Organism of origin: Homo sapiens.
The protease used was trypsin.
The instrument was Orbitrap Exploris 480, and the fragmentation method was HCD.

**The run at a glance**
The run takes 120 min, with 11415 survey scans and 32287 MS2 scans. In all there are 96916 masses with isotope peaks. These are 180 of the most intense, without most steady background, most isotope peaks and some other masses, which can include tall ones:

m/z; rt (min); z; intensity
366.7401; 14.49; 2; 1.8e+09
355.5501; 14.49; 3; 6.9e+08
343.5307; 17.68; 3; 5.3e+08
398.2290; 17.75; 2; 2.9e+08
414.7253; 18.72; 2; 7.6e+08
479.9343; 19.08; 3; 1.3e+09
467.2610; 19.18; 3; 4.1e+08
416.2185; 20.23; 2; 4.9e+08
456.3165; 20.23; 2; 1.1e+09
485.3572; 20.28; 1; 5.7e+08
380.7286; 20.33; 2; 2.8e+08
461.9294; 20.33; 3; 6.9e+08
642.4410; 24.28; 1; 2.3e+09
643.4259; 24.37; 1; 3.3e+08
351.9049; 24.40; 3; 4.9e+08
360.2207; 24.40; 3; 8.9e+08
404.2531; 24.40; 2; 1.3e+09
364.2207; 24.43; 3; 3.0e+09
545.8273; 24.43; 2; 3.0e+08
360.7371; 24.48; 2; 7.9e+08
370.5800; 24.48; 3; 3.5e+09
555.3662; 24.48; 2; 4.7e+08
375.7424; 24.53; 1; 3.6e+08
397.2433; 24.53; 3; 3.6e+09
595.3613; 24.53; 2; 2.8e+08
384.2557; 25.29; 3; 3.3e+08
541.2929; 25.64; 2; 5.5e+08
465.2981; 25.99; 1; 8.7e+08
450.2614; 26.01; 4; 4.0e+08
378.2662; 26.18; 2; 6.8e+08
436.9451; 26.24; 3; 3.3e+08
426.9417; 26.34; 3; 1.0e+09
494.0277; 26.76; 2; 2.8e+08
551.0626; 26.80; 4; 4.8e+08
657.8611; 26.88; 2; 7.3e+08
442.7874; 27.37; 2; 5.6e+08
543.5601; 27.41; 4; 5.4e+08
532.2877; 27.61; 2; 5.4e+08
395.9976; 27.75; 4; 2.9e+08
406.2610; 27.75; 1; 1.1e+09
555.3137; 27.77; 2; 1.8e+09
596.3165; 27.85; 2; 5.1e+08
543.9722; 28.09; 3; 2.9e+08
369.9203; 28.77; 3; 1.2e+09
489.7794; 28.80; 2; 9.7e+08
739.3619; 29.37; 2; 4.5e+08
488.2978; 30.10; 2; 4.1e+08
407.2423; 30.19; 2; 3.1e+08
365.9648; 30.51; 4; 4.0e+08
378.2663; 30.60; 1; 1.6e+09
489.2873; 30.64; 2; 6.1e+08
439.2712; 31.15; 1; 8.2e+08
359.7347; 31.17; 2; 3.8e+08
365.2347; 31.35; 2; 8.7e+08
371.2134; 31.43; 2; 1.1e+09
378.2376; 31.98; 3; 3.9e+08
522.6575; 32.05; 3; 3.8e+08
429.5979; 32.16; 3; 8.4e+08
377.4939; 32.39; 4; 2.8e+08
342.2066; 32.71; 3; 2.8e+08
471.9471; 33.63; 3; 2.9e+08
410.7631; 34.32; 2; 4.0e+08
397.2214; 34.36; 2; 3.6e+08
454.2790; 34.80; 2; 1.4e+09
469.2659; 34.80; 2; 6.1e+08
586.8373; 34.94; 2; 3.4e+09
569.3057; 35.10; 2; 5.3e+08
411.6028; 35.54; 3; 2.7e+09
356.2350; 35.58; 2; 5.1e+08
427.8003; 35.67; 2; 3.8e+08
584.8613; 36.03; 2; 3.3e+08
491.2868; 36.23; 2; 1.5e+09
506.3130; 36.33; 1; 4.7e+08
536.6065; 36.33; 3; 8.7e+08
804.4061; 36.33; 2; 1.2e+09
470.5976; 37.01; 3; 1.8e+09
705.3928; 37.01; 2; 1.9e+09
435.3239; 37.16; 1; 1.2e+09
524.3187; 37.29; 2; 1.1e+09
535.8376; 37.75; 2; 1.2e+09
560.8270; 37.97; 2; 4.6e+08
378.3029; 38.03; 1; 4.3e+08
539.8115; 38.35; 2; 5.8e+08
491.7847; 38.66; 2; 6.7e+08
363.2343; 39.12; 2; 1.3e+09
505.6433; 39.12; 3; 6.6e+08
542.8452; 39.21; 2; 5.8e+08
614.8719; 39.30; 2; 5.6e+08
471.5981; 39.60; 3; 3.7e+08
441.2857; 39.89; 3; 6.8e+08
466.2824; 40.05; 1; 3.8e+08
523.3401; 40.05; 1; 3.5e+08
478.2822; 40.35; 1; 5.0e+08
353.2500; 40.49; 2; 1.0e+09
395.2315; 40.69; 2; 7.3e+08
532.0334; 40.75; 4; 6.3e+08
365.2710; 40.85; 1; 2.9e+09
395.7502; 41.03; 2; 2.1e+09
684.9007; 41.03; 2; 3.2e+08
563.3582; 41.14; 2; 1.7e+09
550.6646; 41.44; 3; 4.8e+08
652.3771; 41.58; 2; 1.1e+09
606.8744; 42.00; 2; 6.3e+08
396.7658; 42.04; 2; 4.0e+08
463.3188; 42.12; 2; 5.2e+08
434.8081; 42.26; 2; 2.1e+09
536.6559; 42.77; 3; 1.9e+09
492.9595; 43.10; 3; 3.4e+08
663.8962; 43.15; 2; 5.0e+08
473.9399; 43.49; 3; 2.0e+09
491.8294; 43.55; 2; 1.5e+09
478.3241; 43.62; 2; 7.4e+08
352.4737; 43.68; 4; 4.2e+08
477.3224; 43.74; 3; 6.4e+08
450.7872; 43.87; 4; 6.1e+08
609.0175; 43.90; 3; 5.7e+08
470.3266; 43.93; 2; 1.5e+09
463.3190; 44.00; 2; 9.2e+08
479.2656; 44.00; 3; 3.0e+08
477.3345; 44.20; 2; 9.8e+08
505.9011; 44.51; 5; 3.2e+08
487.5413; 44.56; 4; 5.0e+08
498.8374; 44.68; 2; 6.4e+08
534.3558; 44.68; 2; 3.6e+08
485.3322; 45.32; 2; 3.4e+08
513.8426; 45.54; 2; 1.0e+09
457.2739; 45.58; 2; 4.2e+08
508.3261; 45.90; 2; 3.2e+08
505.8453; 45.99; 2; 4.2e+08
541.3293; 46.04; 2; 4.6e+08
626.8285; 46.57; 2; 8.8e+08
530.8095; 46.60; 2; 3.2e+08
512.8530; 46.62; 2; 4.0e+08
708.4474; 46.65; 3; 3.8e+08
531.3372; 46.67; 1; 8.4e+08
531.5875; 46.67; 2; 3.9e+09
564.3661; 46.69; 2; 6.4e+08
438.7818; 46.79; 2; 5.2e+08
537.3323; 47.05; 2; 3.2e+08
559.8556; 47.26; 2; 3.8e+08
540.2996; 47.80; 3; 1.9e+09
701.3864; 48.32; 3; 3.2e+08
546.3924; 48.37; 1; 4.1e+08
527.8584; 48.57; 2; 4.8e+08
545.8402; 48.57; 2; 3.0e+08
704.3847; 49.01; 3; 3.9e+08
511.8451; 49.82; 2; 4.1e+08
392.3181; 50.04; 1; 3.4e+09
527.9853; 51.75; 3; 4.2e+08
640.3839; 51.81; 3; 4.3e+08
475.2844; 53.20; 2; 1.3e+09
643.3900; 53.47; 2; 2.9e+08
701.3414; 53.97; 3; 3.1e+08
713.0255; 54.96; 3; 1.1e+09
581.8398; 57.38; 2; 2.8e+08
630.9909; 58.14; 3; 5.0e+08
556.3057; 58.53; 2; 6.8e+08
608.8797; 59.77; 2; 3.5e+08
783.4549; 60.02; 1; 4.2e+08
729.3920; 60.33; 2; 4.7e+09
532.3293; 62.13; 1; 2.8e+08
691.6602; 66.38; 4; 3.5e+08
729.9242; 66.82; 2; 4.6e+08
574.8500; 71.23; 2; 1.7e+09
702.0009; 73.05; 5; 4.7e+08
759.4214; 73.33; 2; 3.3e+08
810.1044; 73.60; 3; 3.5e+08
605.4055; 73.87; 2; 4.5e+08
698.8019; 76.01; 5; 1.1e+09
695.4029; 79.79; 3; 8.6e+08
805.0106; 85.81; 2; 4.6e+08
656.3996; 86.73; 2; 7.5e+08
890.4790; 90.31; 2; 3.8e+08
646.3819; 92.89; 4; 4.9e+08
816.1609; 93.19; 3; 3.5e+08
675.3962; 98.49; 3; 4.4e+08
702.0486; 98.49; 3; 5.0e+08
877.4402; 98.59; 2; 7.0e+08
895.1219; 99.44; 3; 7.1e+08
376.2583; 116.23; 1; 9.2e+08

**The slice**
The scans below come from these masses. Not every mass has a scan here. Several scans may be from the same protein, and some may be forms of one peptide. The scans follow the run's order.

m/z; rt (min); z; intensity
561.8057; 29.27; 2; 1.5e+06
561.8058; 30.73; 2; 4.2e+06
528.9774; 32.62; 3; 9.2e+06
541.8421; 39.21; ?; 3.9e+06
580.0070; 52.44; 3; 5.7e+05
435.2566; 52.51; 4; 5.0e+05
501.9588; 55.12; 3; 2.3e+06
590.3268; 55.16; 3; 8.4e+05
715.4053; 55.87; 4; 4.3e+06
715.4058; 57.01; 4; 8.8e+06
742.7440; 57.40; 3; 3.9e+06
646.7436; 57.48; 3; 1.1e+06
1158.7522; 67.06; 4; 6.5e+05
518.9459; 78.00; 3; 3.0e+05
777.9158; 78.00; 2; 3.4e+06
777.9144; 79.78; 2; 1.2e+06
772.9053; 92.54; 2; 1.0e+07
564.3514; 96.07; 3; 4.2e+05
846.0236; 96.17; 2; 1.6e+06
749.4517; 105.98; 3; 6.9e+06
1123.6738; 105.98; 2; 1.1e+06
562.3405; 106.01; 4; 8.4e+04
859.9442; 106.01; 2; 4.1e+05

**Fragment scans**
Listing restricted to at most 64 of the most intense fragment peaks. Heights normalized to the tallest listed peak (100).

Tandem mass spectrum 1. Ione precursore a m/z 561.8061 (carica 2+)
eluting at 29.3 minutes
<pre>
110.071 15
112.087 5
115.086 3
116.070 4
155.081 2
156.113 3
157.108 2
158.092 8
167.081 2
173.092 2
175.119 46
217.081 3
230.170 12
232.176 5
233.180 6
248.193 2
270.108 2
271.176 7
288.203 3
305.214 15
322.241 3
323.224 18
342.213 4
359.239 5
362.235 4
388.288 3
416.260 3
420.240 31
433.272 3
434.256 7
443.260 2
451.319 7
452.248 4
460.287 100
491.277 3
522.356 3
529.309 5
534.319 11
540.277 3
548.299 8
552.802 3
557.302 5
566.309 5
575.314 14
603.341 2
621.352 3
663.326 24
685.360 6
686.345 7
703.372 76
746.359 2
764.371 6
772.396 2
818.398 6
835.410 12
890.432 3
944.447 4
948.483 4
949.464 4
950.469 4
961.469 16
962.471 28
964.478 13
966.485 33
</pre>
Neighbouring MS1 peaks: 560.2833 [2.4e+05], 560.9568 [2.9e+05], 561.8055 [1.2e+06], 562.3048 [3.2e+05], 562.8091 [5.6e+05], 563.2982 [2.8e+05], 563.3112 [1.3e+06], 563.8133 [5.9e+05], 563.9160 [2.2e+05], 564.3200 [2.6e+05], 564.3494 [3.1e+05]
Likeliest peptide: (tmtpro)-DQDTAIR (high)
From: Immunoglobulin mu heavy chain (P0DOX6) (or a close relative)
Peaks accounted for:
112.087 → Imm-R-NH3
155.081 → int TA-H2O
157.108 → y1-H2O
158.092 → y1-NH3
173.092 → int TA
175.119 → y1
217.081 → int DT
271.176 → y2-NH3
288.203 → y2
305.214 → intact tag
342.213 → y3-NH3
359.239 → y3
420.240 → b1
443.260 → y4-NH3
460.287 → y4
548.299 → b2
552.802 → prec-H2O²⁺
557.302 → y5-H2O
575.314 → y5
663.326 → b3
685.360 → y6-H2O
686.345 → y6-NH3
703.372 → y6
746.359 → b4-H2O
764.371 → b4
835.410 → b5

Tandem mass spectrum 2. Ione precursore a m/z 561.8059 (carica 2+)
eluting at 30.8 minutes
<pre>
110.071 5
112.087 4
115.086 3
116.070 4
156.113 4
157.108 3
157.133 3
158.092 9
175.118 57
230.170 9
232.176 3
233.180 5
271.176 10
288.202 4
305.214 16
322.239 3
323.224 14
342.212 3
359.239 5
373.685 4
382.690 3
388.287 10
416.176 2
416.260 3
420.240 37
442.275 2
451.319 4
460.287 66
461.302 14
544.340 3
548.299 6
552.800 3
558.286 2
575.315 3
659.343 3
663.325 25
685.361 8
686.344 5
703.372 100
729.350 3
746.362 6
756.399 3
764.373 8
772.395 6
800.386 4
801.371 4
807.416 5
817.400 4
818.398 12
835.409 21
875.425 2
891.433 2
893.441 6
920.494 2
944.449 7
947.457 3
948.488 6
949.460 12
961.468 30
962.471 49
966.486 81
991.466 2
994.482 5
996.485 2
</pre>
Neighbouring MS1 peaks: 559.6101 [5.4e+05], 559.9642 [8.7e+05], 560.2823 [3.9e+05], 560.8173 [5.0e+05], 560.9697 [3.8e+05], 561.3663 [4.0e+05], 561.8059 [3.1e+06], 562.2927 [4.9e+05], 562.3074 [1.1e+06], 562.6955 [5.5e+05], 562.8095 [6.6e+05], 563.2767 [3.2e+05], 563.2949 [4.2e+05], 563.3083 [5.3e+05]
Same precursor as scan 1. The peaks in common include scan 1's b4, b5, y1, y2, y3, y4, y5 and y6.
Likeliest peptide: (tmtpro)-DQDTAIR (high)
From: Immunoglobulin mu heavy chain (P0DOX6) (or a close relative)
Peaks accounted for:
112.087 → Imm-R-NH3
157.108 → y1-H2O
158.092 → y1-NH3
175.118 → y1
271.176 → y2-NH3
288.202 → y2
305.214 → intact tag
342.212 → y3-NH3
359.239 → y3
416.176 → int QDTA
420.240 → b1
442.275 → y4-H2O
460.287 → y4
548.299 → b2
552.800 → prec-H2O²⁺
558.286 → y5-NH3
575.315 → y5
663.325 → b3
685.361 → y6-H2O
686.344 → y6-NH3
703.372 → y6
746.362 → b4-H2O
764.373 → b4
807.416 → a5
817.400 → b5-H2O
835.409 → b5
920.494 → a6
948.488 → b6

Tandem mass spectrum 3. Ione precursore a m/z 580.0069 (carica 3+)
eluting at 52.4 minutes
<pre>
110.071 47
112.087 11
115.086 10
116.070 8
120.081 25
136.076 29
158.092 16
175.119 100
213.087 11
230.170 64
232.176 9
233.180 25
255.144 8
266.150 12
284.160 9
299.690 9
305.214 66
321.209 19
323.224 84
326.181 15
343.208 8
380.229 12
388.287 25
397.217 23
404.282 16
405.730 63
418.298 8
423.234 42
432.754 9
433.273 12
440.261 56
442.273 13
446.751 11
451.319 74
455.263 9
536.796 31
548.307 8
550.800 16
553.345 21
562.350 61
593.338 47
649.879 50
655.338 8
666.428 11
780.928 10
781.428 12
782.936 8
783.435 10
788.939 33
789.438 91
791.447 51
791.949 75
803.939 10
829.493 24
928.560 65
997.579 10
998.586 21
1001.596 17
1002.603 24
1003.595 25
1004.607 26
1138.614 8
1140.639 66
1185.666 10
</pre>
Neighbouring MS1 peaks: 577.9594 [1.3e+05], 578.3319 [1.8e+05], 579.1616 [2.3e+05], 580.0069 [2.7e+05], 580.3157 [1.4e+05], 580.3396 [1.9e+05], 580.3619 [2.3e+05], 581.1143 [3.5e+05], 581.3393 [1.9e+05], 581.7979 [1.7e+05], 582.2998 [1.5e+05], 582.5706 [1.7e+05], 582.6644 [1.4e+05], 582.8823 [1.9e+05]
Likeliest peptide: (tmtpro)-HRPDVYLLPPAR (high)
From: Immunoglobulin mu heavy chain (P0DOX6) (or a close relative)
Peaks accounted for:
110.071 → Imm-H
112.087 → Imm-R-NH3
136.076 → Imm-Y
158.092 → y1-NH3
175.119 → y1
213.087 → int PD
266.150 → int PPA
299.690 → b2²⁺
305.214 → intact tag
326.181 → y3-NH3
343.208 → y3
397.217 → b4-NH3²⁺
405.730 → b4²⁺
423.234 → y4-NH3
440.261 → y4
442.273 → b1
446.751 → b5-NH3²⁺
455.263 → b5²⁺
536.796 → b6²⁺
553.345 → y5
593.338 → b7²⁺
649.879 → b8²⁺
666.428 → y6
829.493 → y7
928.560 → y8
1140.639 → y10
1185.666 → b7

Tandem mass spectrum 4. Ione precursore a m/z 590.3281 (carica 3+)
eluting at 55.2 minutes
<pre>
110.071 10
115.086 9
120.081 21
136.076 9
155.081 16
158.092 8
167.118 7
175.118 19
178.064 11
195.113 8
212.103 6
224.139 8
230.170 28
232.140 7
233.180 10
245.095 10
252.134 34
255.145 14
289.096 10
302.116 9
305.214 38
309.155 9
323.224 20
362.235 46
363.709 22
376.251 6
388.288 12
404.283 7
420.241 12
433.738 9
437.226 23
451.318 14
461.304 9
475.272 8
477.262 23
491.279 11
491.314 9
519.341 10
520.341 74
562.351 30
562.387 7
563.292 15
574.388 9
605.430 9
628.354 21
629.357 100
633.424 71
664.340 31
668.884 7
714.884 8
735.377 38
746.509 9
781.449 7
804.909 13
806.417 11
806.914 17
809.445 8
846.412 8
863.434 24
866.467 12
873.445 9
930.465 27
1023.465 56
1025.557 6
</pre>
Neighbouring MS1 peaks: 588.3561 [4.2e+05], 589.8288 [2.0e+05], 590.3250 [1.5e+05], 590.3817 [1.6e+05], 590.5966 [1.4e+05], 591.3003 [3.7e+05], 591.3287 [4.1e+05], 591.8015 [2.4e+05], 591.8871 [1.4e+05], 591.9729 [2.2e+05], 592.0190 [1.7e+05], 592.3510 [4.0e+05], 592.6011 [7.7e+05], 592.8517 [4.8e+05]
Likeliest peptide: SK(tmtpro)LIC(cam)QATGFSPR (high)
From: Immunoglobulin mu heavy chain (P0DOX6) (or a close relative)
Peaks accounted for:
120.081 → Imm-F
158.092 → y1-NH3
175.118 → y1
255.145 → y2-NH3
305.214 → intact tag
520.341 → b2
563.292 → y5
605.430 → a3
633.424 → b3
664.340 → y6
735.377 → y7
746.509 → b4
846.412 → y8-NH3
863.434 → y8
1023.465 → y9

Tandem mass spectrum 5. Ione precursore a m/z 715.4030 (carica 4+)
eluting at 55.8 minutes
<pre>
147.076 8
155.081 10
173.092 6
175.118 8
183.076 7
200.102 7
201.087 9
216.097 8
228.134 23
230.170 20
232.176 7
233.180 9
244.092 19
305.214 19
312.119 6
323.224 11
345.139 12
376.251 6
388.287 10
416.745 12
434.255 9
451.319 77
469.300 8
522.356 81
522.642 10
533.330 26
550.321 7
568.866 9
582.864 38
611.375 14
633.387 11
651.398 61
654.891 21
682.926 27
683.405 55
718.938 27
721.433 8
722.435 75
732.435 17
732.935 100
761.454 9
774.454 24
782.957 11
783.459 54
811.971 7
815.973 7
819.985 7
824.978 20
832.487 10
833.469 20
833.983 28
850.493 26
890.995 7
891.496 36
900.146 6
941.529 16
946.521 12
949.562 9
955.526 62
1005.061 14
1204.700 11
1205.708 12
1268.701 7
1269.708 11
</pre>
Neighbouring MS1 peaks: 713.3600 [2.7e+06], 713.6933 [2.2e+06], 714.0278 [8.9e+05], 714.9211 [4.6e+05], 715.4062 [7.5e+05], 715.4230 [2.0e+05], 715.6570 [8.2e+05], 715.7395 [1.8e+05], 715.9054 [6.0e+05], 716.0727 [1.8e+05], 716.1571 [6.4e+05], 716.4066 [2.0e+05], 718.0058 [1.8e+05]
Likeliest peptide: (tmtpro)-E(me)GK(tmtpro)QVGSGVTTDQVQAEAK(tmtpro) (medium)
From: Immunoglobulin mu heavy chain (P0DOX6) (or a close relative), if the peptide is right
Peaks accounted for:
173.092 → int AE-CO
183.076 → int AE-H2O
200.102 → int QA
201.087 → int AE
216.097 → int DQ-CO
228.134 → int QV
244.092 → int DQ
305.214 → intact tag
345.139 → int TDQ
416.745 → y5-H2O²⁺
451.319 → y1
469.300 → b3²⁺
522.356 → y2
533.330 → b4²⁺
582.864 → b5²⁺
611.375 → b6²⁺
633.387 → y3-H2O
651.398 → y3
654.891 → b7²⁺
683.405 → b8²⁺
722.435 → y4
732.935 → b9²⁺
774.454 → b10-H2O²⁺
783.459 → b10²⁺
824.978 → b11-H2O²⁺
832.487 → y5-H2O
833.469 → y5-NH3
833.983 → b11²⁺
850.493 → y5
891.496 → b12²⁺
946.521 → b13-H2O²⁺
949.562 → y6
955.526 → b13²⁺
1005.061 → b14²⁺

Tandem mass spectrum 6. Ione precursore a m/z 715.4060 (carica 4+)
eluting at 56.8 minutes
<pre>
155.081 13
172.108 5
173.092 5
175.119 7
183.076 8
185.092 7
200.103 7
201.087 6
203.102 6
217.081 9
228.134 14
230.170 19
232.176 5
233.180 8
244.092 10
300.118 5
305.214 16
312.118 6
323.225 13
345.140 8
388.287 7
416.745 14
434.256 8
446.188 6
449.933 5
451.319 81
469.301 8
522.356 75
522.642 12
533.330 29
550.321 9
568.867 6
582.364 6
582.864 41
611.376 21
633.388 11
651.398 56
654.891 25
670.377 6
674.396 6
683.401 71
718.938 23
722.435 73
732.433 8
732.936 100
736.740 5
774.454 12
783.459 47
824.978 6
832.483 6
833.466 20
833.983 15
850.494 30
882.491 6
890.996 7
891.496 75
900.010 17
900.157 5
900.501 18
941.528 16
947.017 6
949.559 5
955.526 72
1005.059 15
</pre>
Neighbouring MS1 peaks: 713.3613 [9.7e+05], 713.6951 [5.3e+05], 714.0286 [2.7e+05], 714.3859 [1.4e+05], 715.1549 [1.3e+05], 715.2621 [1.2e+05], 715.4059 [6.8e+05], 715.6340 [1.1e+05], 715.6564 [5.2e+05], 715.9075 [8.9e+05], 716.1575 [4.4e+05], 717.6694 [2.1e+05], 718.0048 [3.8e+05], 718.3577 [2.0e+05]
Likeliest peptide: (tmtpro)-E(me)GK(tmtpro)QVGSGVTTDQVQAEAK(tmtpro) (medium)
From: Immunoglobulin mu heavy chain (P0DOX6) (or a close relative), if the peptide is right
Peaks accounted for:
172.108 → int QA-CO
173.092 → int AE-CO
183.076 → int AE-H2O
185.092 → int TT-H2O
200.103 → int QA
201.087 → int AE
203.102 → int TT
217.081 → int TD
228.134 → int QV
244.092 → int DQ
305.214 → intact tag
345.140 → int TDQ
416.745 → y5-H2O²⁺
446.188 → int TTDQ
451.319 → y1
469.301 → b3²⁺
522.356 → y2
533.330 → b4²⁺
582.864 → b5²⁺
611.376 → b6²⁺
633.388 → y3-H2O
651.398 → y3
654.891 → b7²⁺
674.396 → b8-H2O²⁺
683.401 → b8²⁺
722.435 → y4
732.936 → b9²⁺
774.454 → b10-H2O²⁺
783.459 → b10²⁺
824.978 → b11-H2O²⁺
832.483 → y5-H2O
833.466 → y5-NH3
833.983 → b11²⁺
850.494 → y5
882.491 → b12-H2O²⁺
891.496 → b12²⁺
947.017 → b13-NH3²⁺
949.559 → y6
955.526 → b13²⁺
1005.059 → b14²⁺

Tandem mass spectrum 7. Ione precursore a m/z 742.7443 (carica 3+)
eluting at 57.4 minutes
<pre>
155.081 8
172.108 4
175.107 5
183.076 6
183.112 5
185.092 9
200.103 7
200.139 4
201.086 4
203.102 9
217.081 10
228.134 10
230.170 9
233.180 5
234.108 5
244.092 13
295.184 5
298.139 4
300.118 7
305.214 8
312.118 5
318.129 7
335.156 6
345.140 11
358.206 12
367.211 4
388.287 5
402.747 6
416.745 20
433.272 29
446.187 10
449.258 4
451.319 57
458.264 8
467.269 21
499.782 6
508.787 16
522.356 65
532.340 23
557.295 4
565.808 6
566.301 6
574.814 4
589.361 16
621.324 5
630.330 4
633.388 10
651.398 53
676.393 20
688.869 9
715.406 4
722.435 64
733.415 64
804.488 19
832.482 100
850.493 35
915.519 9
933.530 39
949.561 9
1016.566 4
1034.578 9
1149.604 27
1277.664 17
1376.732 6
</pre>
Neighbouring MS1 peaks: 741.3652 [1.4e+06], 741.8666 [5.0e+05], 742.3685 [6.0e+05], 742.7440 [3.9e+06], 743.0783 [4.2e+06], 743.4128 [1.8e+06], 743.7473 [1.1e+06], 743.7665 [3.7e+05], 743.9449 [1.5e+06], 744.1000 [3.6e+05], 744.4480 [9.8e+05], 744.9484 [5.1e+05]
Likeliest peptide: (tmtpro)-QVGSGVTTDQVQAEAK(tmtpro) (high)
From: Immunoglobulin mu heavy chain (P0DOX6) (or a close relative)
Peaks accounted for:
172.108 → int QA-CO
175.107 → int TT-CO
183.076 → int AE-H2O
185.092 → int TT-H2O
200.103 → int QA
200.139 → int QV-CO
201.086 → int AE
203.102 → int TT
217.081 → int TD
228.134 → int QV
244.092 → int DQ
300.118 → int TTD-H2O
305.214 → intact tag
318.129 → int TTD
345.140 → int TDQ
416.745 → y5-H2O²⁺
433.272 → b1
446.187 → int TTDQ
451.319 → y1
522.356 → y2
532.340 → b2
589.361 → b3
633.388 → y3-H2O
651.398 → y3
676.393 → b4
688.869 → y10-H2O²⁺
715.406 → b5-H2O
722.435 → y4
733.415 → b5
804.488 → a6
832.482 → b6
850.493 → y5
915.519 → b7-H2O
933.530 → b7
949.561 → y6
1016.566 → b8-H2O
1034.578 → b8
1149.604 → b9
1277.664 → b10
1376.732 → b11

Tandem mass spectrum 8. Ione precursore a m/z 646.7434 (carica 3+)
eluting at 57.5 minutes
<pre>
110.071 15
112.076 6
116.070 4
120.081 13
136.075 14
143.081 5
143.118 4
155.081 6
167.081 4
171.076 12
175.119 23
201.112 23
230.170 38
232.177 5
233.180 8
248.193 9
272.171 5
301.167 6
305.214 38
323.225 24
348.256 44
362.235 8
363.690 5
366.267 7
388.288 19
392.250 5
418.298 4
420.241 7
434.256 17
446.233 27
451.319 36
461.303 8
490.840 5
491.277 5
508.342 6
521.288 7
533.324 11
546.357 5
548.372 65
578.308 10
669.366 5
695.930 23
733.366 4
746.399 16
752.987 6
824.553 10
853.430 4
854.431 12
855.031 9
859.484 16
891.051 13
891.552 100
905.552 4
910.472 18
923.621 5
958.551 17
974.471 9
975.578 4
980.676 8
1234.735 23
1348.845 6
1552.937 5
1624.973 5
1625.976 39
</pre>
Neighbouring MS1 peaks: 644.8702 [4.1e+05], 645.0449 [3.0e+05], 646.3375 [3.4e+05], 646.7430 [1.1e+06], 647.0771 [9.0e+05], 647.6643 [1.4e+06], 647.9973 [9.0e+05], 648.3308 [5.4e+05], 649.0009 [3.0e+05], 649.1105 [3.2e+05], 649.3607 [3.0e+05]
Likeliest peptide: (tmtpro)-ESGPALVK(tmtpro)PK(tmtpro) (high)
From: Immunoglobulin mu heavy chain (P0DOX6)
Peaks accounted for:
305.214 → intact tag
434.256 → b1
451.319 → y1
490.840 → y3²⁺
521.288 → b2
548.372 → y2
578.308 → b3
695.930 → b8²⁺
746.399 → b5
752.987 → y9²⁺
859.484 → b6
958.551 → b7
980.676 → y3

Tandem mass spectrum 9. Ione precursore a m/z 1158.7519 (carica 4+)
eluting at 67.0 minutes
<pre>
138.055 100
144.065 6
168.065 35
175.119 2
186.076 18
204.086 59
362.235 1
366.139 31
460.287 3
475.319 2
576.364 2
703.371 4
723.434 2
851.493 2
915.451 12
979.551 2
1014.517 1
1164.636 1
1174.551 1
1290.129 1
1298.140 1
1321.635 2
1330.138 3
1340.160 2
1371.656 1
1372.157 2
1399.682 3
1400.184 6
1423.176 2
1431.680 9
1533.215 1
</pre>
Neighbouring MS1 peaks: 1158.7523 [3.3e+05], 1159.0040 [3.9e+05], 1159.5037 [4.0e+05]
Likeliest peptide: (tmtpro)-GLTFQQNASSM(ox)C(cam)VPDQDTAIR, glycosylated (about 1972 Da of glycan, composition uncertain), taking the precursor as the M+1 isotope peak (fairly high)
From: Immunoglobulin mu heavy chain (P0DOX6) (or a close relative)
Peaks accounted for:
138.055 → ox HexNAc fragment
144.065 → ox HexNAc fragment
168.065 → ox HexNAc-2H2O
175.119 → y1
186.076 → ox HexNAc-H2O
204.086 → ox HexNAc
362.235 → b1
366.139 → ox HexHexNAc
460.287 → y4
475.319 → b2
576.364 → b3
703.371 → y6
723.434 → b4
851.493 → b5
915.451 → y8
979.551 → b6
1014.517 → y9
1164.636 → b8
1174.551 → y10
1330.138 → Y0²⁺
1431.680 → Y1²⁺
1533.215 → Y2²⁺

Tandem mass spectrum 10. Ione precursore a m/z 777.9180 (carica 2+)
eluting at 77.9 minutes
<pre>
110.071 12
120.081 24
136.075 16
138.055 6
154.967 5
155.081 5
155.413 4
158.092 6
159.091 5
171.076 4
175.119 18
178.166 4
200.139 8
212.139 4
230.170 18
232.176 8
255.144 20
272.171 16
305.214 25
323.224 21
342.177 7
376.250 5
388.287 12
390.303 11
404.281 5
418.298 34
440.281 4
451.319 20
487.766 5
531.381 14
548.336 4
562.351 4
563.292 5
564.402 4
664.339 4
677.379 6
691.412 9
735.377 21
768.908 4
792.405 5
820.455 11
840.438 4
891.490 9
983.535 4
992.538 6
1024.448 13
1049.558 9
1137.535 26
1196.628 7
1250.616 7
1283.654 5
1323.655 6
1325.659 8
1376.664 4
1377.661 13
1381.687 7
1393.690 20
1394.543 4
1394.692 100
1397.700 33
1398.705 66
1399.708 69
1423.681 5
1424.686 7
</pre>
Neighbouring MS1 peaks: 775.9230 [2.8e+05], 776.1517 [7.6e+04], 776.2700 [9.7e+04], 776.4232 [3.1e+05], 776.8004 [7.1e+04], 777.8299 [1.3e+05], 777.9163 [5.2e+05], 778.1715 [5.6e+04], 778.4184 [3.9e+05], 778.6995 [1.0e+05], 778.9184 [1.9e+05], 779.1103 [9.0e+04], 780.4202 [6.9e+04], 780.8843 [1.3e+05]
Against scan 4, the neutral mass is about 214.14 Da lighter. The peaks in common include that scan's y1, y5, y6 and y7.
Likeliest peptide: (tmtpro)-LIC(cam)Q(deam)ATGFSPR (high)
From: Immunoglobulin mu heavy chain (P0DOX6) (or a close relative)
Peaks accounted for:
120.081 → Imm-F
158.092 → y1-NH3
175.119 → y1
255.144 → y2-NH3
272.171 → y2
305.214 → intact tag
342.177 → y3-NH3
390.303 → a1
418.298 → b1
531.381 → b2
563.292 → y5
664.339 → y6
691.412 → b3
735.377 → y7
768.908 → prec-H2O²⁺
820.455 → b4
891.490 → b5
992.538 → b6
1024.448 → y9
1049.558 → b7
1137.535 → y10
1196.628 → b8
1283.654 → b9

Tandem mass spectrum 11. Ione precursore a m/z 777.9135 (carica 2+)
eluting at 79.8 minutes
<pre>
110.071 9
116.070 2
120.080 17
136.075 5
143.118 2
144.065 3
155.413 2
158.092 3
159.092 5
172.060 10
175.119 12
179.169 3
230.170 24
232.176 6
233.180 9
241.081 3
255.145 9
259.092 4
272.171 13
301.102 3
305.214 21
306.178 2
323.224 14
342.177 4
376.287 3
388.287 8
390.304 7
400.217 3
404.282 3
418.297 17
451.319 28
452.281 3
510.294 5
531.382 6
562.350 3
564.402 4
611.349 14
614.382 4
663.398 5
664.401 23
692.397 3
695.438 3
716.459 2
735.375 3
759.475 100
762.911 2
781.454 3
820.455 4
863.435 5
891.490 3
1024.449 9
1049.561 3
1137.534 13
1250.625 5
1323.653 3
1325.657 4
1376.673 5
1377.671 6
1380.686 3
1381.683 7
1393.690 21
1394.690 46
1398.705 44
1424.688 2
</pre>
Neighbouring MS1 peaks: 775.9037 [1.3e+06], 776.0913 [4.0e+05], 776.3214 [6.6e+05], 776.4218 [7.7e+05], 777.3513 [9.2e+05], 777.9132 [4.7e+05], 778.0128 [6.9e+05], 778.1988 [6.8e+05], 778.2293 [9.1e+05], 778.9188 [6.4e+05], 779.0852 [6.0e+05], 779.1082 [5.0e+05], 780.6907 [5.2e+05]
Same precursor as scan 10, but 2 min later. The peaks in common include scan 10's b4, b5, b7, y1, y2, y7, y9 and y10.
Likeliest peptide: (tmtpro)-LIC(cam)Q(deam)ATGFSPR (high)
From: Immunoglobulin mu heavy chain (P0DOX6) (or a close relative)
Peaks accounted for:
120.080 → Imm-F
158.092 → y1-NH3
175.119 → y1
255.145 → y2-NH3
272.171 → y2
305.214 → intact tag
342.177 → y3-NH3
390.304 → a1
418.297 → b1
531.382 → b2
735.375 → y7
820.455 → b4
891.490 → b5
1024.449 → y9
1049.561 → b7
1137.534 → y10

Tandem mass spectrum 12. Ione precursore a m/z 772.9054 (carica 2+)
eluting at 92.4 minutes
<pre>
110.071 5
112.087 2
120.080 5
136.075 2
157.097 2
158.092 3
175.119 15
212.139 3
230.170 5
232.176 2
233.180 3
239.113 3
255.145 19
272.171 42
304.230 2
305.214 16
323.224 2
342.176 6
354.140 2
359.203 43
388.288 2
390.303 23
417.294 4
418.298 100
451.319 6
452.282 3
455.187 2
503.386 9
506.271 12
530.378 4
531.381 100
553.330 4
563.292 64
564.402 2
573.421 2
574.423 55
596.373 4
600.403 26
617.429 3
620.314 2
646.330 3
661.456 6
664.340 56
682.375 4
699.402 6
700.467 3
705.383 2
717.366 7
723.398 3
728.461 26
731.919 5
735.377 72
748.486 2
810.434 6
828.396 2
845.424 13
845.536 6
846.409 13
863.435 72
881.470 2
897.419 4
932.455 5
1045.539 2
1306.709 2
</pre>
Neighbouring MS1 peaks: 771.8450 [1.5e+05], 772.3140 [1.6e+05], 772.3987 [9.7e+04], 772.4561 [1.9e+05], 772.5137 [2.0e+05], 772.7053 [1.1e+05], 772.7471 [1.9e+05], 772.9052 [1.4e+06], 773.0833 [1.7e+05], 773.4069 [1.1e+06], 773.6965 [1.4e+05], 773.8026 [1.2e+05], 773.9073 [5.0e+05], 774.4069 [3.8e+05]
Compared with scan 11, the neutral mass is about 10.02 Da lighter. The peaks in common include scan 11's b1, b2, y1, y2 and y7. Moved by the same mass: scan 11's b4 to 810.434, b5 to 881.470.
Likeliest peptide: (tmtpro)-LIC(triox)QATGFSPR (fairly high)
From: Immunoglobulin mu heavy chain (P0DOX6) (or a close relative)
Peaks accounted for:
112.087 → Imm-R-NH3
120.080 → Imm-F
158.092 → y1-NH3
175.119 → y1
255.145 → y2-NH3
272.171 → y2
305.214 → intact tag
342.176 → y3-NH3
359.203 → y3
390.303 → a1
418.298 → b1
503.386 → a2
506.271 → y4
531.381 → b2
563.292 → y5
646.330 → y6-H2O
664.340 → y6
682.375 → b3
717.366 → y7-H2O
735.377 → y7
810.434 → b4
845.424 → y8-H2O
846.409 → y8-NH3
863.435 → y8
881.470 → b5

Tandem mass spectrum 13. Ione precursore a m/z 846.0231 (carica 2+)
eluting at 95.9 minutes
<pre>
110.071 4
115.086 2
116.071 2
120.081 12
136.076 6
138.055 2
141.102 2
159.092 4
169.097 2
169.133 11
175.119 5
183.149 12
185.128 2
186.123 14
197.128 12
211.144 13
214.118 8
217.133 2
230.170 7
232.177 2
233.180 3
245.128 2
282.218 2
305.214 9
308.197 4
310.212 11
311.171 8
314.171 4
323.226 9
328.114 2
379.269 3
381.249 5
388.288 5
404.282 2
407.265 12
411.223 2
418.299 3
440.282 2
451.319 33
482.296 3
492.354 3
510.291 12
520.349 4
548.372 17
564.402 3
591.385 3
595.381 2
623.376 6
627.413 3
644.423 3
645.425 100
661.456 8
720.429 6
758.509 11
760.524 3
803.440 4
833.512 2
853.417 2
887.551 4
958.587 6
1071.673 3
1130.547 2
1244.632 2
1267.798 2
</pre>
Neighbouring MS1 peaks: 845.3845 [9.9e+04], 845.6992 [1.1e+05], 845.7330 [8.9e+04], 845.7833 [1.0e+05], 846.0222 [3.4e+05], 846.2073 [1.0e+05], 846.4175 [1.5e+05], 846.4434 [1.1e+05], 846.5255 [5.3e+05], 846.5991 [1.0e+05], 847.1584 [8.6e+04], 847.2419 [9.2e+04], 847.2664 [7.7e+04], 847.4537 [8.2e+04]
Likeliest peptide: NVPLPVIAELPPK(tmtpro) (high)
From: Immunoglobulin mu heavy chain (P0DOX6) (or a close relative)
Peaks accounted for:
169.133 → int VP-CO
183.149 → int PL-CO
185.128 → int IA
186.123 → a2
197.128 → int VP
211.144 → int PL
214.118 → b2
305.214 → intact tag
308.197 → int PLP
310.212 → int VPL
311.171 → b3
314.171 → int IAE
381.249 → int PVIA
407.265 → int VPLP
411.223 → int AELP
451.319 → y1
510.291 → int PVIAE
520.349 → int PLPVI
548.372 → y2
591.385 → int PLPVIA
623.376 → int PVIAEL
627.413 → y3-H2O
645.425 → y3
758.509 → y4
887.551 → y5
958.587 → y6
1071.673 → y7
1267.798 → y9

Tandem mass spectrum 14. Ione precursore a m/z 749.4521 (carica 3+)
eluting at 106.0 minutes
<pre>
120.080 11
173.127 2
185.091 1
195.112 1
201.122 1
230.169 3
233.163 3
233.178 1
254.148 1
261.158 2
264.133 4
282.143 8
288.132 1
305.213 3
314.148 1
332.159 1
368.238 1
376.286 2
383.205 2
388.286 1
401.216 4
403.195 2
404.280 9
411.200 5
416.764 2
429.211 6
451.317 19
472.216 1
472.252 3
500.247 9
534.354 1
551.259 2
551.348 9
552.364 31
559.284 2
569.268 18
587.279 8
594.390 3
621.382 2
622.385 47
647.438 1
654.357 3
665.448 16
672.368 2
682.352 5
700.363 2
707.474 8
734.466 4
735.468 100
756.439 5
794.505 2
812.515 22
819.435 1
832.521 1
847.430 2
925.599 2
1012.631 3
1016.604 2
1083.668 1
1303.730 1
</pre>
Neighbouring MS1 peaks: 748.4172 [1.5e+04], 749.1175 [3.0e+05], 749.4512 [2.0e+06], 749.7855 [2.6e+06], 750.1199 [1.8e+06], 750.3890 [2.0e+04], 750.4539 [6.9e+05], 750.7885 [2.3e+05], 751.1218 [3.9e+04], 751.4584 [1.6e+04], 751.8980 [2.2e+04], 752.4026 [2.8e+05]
Likeliest peptide: (tmtpro)-VFAIPPSFASIFLTK(tmtpro) (high)
From: Immunoglobulin mu heavy chain (P0DOX6) (or a close relative)
Peaks accounted for:
120.080 → Imm-F
173.127 → int SI-CO
185.091 → int PS
195.112 → int PP
201.122 → int SI
233.163 → int IF-CO
261.158 → int IF
264.133 → int PPS-H2O
282.143 → int PPS
305.213 → intact tag
314.148 → int PSF-H2O
332.159 → int PSF
376.286 → a1
403.195 → int PSFA
404.280 → b1
429.211 → int PPSF
451.317 → y1
500.247 → int PPSFA
534.354 → y2-H2O
551.348 → b2
552.364 → y2
587.279 → int PPSFAS
594.390 → a3
622.385 → b3
647.438 → y3-H2O
665.448 → y3
707.474 → a4
735.468 → b4
756.439 → y11²⁺
794.505 → y4-H2O
812.515 → y4
832.521 → b5
925.599 → y5
1012.631 → y6
1016.604 → b7
1083.668 → y7
1303.730 → b10-H2O

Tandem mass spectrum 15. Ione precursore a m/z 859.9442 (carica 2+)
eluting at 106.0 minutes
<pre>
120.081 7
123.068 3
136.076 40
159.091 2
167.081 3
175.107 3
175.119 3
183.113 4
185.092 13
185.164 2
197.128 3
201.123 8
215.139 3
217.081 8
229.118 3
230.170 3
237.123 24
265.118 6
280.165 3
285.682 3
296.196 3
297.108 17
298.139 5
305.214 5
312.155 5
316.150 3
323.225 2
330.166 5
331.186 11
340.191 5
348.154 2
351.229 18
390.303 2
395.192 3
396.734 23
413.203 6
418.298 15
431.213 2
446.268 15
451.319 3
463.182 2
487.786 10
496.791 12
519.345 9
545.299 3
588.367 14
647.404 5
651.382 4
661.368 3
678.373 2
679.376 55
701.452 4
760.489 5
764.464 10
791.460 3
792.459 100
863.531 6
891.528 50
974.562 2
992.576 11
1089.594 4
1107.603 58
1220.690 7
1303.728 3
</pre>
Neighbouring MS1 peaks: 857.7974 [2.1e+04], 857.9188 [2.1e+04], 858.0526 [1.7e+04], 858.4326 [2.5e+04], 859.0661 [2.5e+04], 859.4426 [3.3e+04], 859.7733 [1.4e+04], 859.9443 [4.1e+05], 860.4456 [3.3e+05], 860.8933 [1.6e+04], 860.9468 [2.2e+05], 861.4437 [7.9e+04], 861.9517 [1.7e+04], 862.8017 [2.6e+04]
Likeliest peptide: (tmtpro)-LTC(cam)LVTDLTTYD (high)
From: Immunoglobulin mu heavy chain (P0DOX6) (or a close relative)
Peaks accounted for:
136.076 → Imm-Y
183.113 → int VT-H2O
197.128 → int LT-H2O
201.123 → int VT
215.139 → int LT
217.081 → int TD
229.118 → int DL
237.123 → int TY-CO
265.118 → int TY
297.108 → y2
298.139 → int VTD-H2O
305.214 → intact tag
312.155 → int TDL-H2O
316.150 → int VTD
330.166 → int TDL
390.303 → a1
418.298 → b1
431.213 → int TDLT
519.345 → b2
651.382 → a3
661.368 → b3-H2O
679.376 → b3
764.464 → a4
792.459 → b4
863.531 → a5
891.528 → b5
974.562 → b6-H2O
992.576 → b6
1089.594 → b7-H2O
1107.603 → b7
1220.690 → b8
1303.728 → b9-H2O

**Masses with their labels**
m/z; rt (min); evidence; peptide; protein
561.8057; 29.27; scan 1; (tmtpro)-DQDTAIR; Immunoglobulin mu heavy chain (P0DOX6) (or a close relative)
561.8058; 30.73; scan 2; (tmtpro)-DQDTAIR; Immunoglobulin mu heavy chain (P0DOX6) (or a close relative)
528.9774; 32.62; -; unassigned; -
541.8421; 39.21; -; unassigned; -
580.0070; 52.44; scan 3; (tmtpro)-HRPDVYLLPPAR; Immunoglobulin mu heavy chain (P0DOX6) (or a close relative)
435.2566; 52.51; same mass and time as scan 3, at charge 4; (tmtpro)-HRPDVYLLPPAR; Immunoglobulin mu heavy chain (P0DOX6) (or a close relative)
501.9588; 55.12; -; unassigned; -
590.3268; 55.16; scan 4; SK(tmtpro)LIC(cam)QATGFSPR; Immunoglobulin mu heavy chain (P0DOX6) (or a close relative)
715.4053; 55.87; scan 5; (tmtpro)-E(me)GK(tmtpro)QVGSGVTTDQVQAEAK(tmtpro) (uncertain); Immunoglobulin mu heavy chain (P0DOX6) (or a close relative), if the peptide is right
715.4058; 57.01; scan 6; (tmtpro)-E(me)GK(tmtpro)QVGSGVTTDQVQAEAK(tmtpro) (uncertain); Immunoglobulin mu heavy chain (P0DOX6) (or a close relative), if the peptide is right
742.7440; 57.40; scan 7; (tmtpro)-QVGSGVTTDQVQAEAK(tmtpro); Immunoglobulin mu heavy chain (P0DOX6) (or a close relative)
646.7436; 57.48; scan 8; (tmtpro)-ESGPALVK(tmtpro)PK(tmtpro); Immunoglobulin mu heavy chain (P0DOX6)
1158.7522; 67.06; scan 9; (tmtpro)-GLTFQQNASSM(ox)C(cam)VPDQDTAIR, glycosylated (about 1972 Da of glycan, composition uncertain), taking the precursor as the M+1 isotope peak; Immunoglobulin mu heavy chain (P0DOX6) (or a close relative)
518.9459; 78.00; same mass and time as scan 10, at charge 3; (tmtpro)-LIC(cam)Q(deam)ATGFSPR; Immunoglobulin mu heavy chain (P0DOX6) (or a close relative)
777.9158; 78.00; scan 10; (tmtpro)-LIC(cam)Q(deam)ATGFSPR; Immunoglobulin mu heavy chain (P0DOX6) (or a close relative)
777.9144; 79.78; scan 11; (tmtpro)-LIC(cam)Q(deam)ATGFSPR; Immunoglobulin mu heavy chain (P0DOX6) (or a close relative)
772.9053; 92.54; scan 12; (tmtpro)-LIC(triox)QATGFSPR; Immunoglobulin mu heavy chain (P0DOX6) (or a close relative)
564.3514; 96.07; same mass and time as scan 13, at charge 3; NVPLPVIAELPPK(tmtpro); Immunoglobulin mu heavy chain (P0DOX6) (or a close relative)
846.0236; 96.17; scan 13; NVPLPVIAELPPK(tmtpro); Immunoglobulin mu heavy chain (P0DOX6) (or a close relative)
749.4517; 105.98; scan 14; (tmtpro)-VFAIPPSFASIFLTK(tmtpro); Immunoglobulin mu heavy chain (P0DOX6) (or a close relative)
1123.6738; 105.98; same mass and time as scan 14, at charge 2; (tmtpro)-VFAIPPSFASIFLTK(tmtpro); Immunoglobulin mu heavy chain (P0DOX6) (or a close relative)
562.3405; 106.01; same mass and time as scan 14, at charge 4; (tmtpro)-VFAIPPSFASIFLTK(tmtpro); Immunoglobulin mu heavy chain (P0DOX6) (or a close relative)
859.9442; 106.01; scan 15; (tmtpro)-LTC(cam)LVTDLTTYD; Immunoglobulin mu heavy chain (P0DOX6) (or a close relative)

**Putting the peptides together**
- Scans 1, 2, 3, 4, 7, 8, 9, 10, 11, 12, 13, 14 and 15: 10 peptides of Immunoglobulin mu heavy chain (P0DOX6). These scans cover residues 6-15, 225-237, 255-267, 277-292, 326-361, 365-376 and 450-461 of its 576 residues. 9 of the peptides could also come from a close relative. Scans 5 and 6 may belong here too.